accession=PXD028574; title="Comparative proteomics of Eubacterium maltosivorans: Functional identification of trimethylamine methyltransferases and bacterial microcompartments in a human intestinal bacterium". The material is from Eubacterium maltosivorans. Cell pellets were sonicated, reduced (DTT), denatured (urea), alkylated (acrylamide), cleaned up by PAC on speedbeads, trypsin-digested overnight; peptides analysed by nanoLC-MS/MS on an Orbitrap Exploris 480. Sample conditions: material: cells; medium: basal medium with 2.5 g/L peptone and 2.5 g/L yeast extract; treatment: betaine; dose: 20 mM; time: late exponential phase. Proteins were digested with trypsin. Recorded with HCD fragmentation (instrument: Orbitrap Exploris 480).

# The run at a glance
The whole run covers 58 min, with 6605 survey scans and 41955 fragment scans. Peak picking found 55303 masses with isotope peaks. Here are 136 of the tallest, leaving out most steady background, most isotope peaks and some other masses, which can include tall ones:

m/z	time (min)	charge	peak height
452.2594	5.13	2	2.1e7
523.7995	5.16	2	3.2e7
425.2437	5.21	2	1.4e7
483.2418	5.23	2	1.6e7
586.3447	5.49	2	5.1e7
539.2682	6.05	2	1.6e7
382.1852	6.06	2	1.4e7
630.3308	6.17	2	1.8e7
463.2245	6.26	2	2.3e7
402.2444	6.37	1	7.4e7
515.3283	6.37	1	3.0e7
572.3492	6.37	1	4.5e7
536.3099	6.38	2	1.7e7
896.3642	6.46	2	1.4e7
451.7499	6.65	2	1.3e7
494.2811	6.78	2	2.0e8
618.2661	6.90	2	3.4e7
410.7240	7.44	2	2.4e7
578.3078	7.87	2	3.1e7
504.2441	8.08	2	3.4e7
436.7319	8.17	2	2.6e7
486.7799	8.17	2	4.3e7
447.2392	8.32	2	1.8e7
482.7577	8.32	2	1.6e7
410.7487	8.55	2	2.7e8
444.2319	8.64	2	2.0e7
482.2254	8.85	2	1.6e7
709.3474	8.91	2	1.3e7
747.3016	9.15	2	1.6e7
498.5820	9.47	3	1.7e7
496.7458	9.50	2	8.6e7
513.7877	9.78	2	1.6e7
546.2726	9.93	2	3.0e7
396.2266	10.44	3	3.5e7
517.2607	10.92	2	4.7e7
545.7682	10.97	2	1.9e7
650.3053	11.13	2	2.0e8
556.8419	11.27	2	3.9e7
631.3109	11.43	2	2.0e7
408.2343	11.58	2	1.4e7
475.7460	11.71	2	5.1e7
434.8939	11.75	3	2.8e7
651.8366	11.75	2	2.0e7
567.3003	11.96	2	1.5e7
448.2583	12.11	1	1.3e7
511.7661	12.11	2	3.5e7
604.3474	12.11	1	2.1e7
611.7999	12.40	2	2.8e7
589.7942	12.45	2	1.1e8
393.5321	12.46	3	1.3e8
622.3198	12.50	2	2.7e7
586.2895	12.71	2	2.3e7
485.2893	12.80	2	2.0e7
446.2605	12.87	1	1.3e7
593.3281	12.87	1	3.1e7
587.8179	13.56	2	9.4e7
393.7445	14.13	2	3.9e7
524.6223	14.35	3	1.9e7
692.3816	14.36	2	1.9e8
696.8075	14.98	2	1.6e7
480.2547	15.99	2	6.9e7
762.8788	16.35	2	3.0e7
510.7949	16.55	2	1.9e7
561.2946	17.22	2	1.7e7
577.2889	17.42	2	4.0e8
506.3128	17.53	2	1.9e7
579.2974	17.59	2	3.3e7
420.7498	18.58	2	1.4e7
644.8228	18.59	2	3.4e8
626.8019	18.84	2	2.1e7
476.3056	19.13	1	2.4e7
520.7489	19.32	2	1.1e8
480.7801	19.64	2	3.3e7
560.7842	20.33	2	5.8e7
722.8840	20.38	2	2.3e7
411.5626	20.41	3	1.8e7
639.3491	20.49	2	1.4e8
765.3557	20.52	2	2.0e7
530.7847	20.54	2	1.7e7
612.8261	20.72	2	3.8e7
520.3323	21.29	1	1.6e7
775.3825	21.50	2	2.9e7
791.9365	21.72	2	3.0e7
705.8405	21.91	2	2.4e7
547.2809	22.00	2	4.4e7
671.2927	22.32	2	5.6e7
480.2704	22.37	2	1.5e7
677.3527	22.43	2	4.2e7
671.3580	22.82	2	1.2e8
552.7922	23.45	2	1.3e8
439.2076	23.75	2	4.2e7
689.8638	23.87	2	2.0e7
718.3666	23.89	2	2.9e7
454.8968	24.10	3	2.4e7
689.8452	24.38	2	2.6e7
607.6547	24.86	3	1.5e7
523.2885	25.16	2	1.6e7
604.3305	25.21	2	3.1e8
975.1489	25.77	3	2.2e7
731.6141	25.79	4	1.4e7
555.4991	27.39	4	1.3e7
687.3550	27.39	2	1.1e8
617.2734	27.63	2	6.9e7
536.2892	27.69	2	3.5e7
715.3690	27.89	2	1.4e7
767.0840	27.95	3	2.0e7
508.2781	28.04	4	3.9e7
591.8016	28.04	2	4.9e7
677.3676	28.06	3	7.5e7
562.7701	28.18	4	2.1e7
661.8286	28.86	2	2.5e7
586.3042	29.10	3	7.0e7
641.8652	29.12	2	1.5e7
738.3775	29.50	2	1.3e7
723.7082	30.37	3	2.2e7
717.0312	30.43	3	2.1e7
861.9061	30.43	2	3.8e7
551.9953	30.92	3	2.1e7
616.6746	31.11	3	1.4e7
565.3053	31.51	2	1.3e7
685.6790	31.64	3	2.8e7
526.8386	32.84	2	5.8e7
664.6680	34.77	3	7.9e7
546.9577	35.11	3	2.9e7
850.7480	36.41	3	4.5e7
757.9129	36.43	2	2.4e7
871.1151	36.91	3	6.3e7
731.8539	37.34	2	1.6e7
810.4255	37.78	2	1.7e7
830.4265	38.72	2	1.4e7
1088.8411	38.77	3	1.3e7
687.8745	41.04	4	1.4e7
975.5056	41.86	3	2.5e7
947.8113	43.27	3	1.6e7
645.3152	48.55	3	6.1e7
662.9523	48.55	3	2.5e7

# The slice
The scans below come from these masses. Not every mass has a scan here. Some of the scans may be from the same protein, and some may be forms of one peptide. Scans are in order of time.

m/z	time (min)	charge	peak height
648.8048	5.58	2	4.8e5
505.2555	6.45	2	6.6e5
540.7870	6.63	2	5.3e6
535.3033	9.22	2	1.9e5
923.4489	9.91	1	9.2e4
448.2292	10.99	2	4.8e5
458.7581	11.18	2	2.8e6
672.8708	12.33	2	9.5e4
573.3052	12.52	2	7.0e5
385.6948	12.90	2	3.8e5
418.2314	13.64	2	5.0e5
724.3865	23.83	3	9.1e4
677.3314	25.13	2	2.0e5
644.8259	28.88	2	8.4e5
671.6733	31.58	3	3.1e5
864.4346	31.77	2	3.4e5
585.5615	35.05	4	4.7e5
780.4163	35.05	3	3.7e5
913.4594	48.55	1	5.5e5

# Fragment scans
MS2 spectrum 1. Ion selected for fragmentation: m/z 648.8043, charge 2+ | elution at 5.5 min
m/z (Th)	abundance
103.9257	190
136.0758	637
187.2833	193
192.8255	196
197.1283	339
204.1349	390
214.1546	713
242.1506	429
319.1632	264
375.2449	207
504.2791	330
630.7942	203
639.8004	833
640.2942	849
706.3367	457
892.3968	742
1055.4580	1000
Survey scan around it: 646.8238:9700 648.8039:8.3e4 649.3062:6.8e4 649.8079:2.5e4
Best hit: QLYGESDGKDGK
Estimated probability: 0.99
Peak identities:
204.1349 → y2+
319.1632 → y3+
504.2791 → y5+
706.3367 → y7+
892.3968 → y9+
1055.4580 → y10+
242.1506 → b2+
214.1546 → a2+
639.8004 → prec-H2O++
640.2942 → prec-NH3++
136.0758 → immonium Y

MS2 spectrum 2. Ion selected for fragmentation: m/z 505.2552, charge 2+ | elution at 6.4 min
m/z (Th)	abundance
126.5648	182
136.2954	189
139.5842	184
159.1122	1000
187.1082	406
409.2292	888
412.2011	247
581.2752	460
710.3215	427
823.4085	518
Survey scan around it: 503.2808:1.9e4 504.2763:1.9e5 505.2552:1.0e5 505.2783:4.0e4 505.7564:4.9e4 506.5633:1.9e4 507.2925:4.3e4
Best hit: SVLEGDPHR
Estimated probability: 0.99
Peak identities:
409.2292 → y3+
581.2752 → y5+
710.3215 → y6+
823.4085 → y7+
412.2011 → y7++
187.1082 → b2+
159.1122 → a2+

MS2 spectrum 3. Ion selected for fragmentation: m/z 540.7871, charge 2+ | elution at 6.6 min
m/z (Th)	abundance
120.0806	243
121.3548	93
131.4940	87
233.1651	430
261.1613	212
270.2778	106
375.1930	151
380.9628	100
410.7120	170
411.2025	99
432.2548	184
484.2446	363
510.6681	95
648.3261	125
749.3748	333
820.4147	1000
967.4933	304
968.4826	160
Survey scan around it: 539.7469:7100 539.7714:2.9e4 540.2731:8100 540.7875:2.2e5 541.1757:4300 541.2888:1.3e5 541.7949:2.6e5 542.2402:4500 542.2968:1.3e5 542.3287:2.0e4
Best hit: IFATTDKER
Estimated probability: 0.99
Peak identities:
432.2548 → y3+
648.3261 → y5+
749.3748 → y6+
375.1930 → y6++
820.4147 → y7+
410.7120 → y7++
967.4933 → y8+
484.2446 → y8++
261.1613 → b2+
233.1651 → a2+
120.0806 → immonium F

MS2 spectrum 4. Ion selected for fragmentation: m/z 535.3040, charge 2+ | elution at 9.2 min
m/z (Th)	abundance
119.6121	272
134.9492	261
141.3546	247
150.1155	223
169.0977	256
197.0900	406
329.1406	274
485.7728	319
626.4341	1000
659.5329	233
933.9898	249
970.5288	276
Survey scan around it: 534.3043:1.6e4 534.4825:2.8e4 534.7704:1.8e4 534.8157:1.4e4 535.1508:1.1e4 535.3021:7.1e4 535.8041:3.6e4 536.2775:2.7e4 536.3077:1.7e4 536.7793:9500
Best hit: VNDDPILRK
Estimated probability: 0.90
Peak identities:
626.4341 → y5+
970.5288 → y8+
485.7728 → y8++
329.1406 → b3+
197.0900 → b2-NH3+

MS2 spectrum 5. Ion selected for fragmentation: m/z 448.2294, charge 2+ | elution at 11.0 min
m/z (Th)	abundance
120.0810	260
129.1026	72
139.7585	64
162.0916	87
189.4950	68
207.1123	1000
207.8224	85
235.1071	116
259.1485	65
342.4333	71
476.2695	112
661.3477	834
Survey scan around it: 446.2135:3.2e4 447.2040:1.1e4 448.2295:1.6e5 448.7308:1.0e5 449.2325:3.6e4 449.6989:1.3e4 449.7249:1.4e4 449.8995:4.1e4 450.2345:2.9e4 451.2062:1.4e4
Best hit: SFGQSLEK
Estimated probability: 0.90
Peak identities:
476.2695 → y4+
661.3477 → y6+
235.1071 → b2+
129.1026 → y1-H2O+
207.1123 → a2+
120.0810 → immonium F

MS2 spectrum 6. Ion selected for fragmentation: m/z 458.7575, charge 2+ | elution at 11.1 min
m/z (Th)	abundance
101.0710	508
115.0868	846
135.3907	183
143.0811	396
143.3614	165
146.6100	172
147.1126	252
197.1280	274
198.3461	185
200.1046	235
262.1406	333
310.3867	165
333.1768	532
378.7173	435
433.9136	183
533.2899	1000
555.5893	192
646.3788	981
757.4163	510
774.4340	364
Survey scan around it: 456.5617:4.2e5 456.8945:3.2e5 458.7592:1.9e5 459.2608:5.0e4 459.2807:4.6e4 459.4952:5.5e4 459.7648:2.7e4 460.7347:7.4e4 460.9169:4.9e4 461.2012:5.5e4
Best hit: AAQISLADK
Estimated probability: 0.99
Peak identities:
147.1126 → y1+
262.1406 → y2+
333.1768 → y3+
533.2899 → y5+
646.3788 → y6+
774.4340 → y7+
143.0811 → b2+
757.4163 → y7-NH3+
378.7173 → y7-H2O++
115.0868 → a2+
200.1046 → internal AQ
101.0710 → immonium Q

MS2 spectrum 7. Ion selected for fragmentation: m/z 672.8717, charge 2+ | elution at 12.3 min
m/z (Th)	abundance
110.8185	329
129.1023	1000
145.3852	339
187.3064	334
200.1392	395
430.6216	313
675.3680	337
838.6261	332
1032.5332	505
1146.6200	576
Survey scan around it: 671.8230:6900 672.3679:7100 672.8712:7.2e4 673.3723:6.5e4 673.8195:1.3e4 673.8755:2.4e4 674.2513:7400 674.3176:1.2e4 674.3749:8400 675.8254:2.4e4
Best hit: AKIEEVGGSVEVK
Estimated probability: 0.90
Peak identities:
675.3680 → y7+
1032.5332 → y10+
200.1392 → b2+
129.1023 → y1-H2O+

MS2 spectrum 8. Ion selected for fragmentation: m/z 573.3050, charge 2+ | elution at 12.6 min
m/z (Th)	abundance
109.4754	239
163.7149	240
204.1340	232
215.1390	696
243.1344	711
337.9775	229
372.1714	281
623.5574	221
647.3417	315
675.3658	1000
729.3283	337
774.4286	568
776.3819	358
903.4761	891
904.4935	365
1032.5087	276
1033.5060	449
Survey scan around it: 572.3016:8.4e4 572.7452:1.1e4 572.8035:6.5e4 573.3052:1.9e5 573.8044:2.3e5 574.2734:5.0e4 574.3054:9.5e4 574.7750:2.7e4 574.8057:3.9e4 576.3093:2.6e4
Best hit: IEEVGGSVEVK
Estimated probability: 0.90
Peak identities:
675.3658 → y7+
774.4286 → y8+
903.4761 → y9+
1032.5087 → y10+
243.1344 → b2+
372.1714 → b3+
215.1390 → a2+

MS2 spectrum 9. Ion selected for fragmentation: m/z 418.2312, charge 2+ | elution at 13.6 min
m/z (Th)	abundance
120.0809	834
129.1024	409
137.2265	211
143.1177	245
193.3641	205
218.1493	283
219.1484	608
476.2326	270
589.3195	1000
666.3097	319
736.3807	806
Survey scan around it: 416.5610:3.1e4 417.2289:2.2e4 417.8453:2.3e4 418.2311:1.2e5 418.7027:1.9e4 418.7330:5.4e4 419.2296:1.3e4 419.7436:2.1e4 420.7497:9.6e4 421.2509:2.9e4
Best hit: VFLEEAK
Estimated probability: 0.99
Peak identities:
218.1493 → y2+
476.2326 → y4+
589.3195 → y5+
736.3807 → y6+
129.1024 → y1-H2O+
219.1484 → a2+
120.0809 → immonium F

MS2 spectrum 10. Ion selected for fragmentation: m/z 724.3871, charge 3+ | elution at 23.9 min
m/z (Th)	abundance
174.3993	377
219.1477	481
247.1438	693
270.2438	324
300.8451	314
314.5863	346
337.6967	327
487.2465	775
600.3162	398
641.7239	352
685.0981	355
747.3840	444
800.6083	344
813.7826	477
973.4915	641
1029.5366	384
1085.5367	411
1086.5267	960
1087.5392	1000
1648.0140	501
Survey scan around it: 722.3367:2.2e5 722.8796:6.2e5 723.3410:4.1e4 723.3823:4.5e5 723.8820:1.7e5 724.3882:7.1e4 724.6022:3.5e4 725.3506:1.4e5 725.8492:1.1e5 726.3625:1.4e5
Best hit: none found

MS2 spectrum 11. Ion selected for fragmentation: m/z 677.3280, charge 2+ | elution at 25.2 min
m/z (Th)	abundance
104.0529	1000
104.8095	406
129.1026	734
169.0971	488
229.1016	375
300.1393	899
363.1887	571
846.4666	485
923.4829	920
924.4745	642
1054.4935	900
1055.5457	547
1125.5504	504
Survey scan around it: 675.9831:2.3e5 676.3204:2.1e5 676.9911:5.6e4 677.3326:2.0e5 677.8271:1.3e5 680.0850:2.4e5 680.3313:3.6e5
Best hit: MPAMGNIYISEK
Estimated probability: 0.90
Peak identities:
363.1887 → y3+
923.4829 → y8+
1125.5504 → y10+
229.1016 → b2+
300.1393 → b3+
129.1026 → y1-H2O+
169.0971 → internal PA
104.0529 → immonium M

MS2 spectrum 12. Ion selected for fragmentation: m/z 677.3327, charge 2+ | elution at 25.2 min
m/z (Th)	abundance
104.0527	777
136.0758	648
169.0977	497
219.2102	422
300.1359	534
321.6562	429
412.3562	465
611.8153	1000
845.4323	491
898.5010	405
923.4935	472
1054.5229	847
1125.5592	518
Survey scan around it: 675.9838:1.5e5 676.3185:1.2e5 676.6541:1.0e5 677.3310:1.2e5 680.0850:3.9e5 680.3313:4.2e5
Same precursor as scan 11 and at about the same time. Shared peaks include scan 11's b3+, y8+ and y10+.
Best hit: MPAMGNIYISEK
Estimated probability: 0.90
Peak identities:
923.4935 → y8+
1054.5229 → y9+
1125.5592 → y10+
611.8153 → y11++
300.1359 → b3+
169.0977 → internal PA
104.0527 → immonium M
136.0758 → immonium Y

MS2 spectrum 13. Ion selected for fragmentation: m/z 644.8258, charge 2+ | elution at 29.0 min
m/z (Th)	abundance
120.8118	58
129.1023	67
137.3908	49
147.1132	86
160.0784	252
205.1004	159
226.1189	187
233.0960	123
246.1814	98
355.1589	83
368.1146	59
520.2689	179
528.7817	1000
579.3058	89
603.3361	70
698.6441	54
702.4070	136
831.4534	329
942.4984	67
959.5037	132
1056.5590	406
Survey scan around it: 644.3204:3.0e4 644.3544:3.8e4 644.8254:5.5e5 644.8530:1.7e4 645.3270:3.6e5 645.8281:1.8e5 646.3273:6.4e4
Best hit: MTPQEVIDEVK
Estimated probability: 0.99
Peak identities:
147.1132 → y1+
246.1814 → y2+
603.3361 → y5+
702.4070 → y6+
831.4534 → y7+
959.5037 → y8+
1056.5590 → y9+
528.7817 → y9++
579.3058 → y10++
233.0960 → b2+
129.1023 → y1-H2O+
520.2689 → y9-NH3++
205.1004 → a2+
226.1189 → internal PQ
355.1589 → internal PQE

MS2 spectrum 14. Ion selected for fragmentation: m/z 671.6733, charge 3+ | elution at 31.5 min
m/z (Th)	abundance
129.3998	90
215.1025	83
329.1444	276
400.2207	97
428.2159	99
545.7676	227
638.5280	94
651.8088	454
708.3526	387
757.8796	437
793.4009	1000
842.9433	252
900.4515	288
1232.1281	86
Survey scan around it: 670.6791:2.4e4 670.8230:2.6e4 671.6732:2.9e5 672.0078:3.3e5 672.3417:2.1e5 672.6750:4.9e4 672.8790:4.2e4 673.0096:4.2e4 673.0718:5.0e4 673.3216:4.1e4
Best hit: GGVDVAVIPDEMVAAERER
Estimated probability: 0.90
Peak identities:
545.7676 → y9++
651.8088 → y11++
708.3526 → y12++
757.8796 → y13++
793.4009 → y14++
842.9433 → y15++
900.4515 → y16++
329.1444 → b4+
428.2159 → b5+
400.2207 → a5+
215.1025 → internal VD

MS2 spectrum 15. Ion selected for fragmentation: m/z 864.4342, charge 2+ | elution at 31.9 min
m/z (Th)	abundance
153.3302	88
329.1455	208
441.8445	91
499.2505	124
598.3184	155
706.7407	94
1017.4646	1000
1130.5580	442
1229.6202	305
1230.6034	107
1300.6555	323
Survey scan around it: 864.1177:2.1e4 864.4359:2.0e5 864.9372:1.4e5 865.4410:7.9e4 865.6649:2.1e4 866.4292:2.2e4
Best hit: GGVDVAVIPDEMVAAER
Estimated probability: 0.90
Peak identities:
1017.4646 → y9+
1130.5580 → y10+
1229.6202 → y11+
1300.6555 → y12+
329.1455 → b4+
499.2505 → b6+
598.3184 → b7+

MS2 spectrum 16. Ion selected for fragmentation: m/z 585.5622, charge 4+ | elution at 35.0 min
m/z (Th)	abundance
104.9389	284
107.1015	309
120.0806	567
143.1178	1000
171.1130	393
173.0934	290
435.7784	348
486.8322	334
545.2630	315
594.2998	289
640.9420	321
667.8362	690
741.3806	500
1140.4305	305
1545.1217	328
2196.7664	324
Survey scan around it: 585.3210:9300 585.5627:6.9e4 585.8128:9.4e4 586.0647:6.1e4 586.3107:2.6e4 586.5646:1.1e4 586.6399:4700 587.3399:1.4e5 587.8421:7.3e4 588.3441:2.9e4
Best hit: AVITALTSTFFNEETDRKAPK
Estimated probability: 0.60
Peak identities:
594.2998 → y10++
667.8362 → y11++
741.3806 → y12++
171.1130 → b2+
143.1178 → a2+
173.0934 → internal TA
120.0806 → immonium F

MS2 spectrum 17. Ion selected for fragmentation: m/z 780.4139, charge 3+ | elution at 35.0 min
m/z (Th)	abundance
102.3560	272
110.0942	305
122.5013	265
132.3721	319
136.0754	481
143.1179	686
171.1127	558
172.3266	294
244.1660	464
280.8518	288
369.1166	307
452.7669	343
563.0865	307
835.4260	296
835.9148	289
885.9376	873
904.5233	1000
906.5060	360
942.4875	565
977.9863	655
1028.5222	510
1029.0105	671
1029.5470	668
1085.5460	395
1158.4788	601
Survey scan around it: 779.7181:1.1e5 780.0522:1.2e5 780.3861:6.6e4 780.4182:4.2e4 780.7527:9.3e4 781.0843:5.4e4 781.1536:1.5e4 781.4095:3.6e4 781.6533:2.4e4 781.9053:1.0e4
Best hit: AVITALTSTFFNEETDRKAPK
Estimated probability: 0.90
Peak identities:
244.1660 → y2+
885.9376 → y15++
942.4875 → y16++
977.9863 → y17++
1028.5222 → y18++
171.1127 → b2+
143.1179 → a2+

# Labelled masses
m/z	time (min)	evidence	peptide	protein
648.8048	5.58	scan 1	QLYGESDGKDGK	pgi
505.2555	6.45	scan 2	SVLEGDPHR	4Fe-4S dicluster domain-containing protein (A0A4P9CDH4)
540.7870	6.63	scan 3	IFATTDKER	pgi
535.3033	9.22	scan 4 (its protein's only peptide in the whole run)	VNDDPILRK	def (rests on one peptide)
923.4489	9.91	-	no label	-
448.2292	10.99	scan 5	SFGQSLEK	Formate dehydrogenase subunit alpha (A0A4P9CBW6)
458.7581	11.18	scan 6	AAQISLADK	pgi
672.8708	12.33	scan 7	AKIEEVGGSVEVK	rplL
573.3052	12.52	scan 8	IEEVGGSVEVK	rplL
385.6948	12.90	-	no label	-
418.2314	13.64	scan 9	VFLEEAK	Formate dehydrogenase subunit alpha (A0A4P9CBW6)
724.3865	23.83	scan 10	no label	-
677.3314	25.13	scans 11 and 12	MPAMGNIYISEK	Trimethylamine methyltransferase (A0A2A5TA80)
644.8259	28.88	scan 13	MTPQEVIDEVK	4Fe-4S dicluster domain-containing protein (A0A4P9CDH4)
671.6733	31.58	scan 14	GGVDVAVIPDEMVAAERER	Class II aldolase/adducin family protein (A0A4P9CCZ1)
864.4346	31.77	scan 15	GGVDVAVIPDEMVAAER	Class II aldolase/adducin family protein (A0A4P9CCZ1)
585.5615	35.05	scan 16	AVITALTSTFFNEETDRKAPK (uncertain)	pgi, if the peptide is right
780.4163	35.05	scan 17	AVITALTSTFFNEETDRKAPK	pgi
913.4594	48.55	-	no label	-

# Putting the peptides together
- Scans 1, 3, 6 and 17: 4 peptides of Glucose-6-phosphate isomerase (pgi, A0A4V1GLI7). These scans cover residues 21-29, 87-107, 170-178 and 281-292 of its 446 residues. Scan 16 may belong here too.
- Scans 2 and 13: 2 peptides of 4Fe-4S dicluster domain-containing protein (CPZ25_017170, A0A4P9CDH4). These scans cover residues 150-160 and 209-217 of its 599 residues.
- Scans 5 and 9: 2 peptides of Formate dehydrogenase subunit alpha (CPZ25_017800, A0A4P9CBW6). These scans cover residues 124-131 and 889-895 of its 895 residues.
- Scans 7 and 8: 2 peptides of Large ribosomal subunit protein bL12 (rplL, A0A4V1GMH2). These scans cover residues 114-126 of its 126 residues.
- Scans 14 and 15: 2 peptides of Class II aldolase/adducin family protein (CPZ25_015175, A0A4P9CCZ1). These scans cover residues 190-208 of its 220 residues.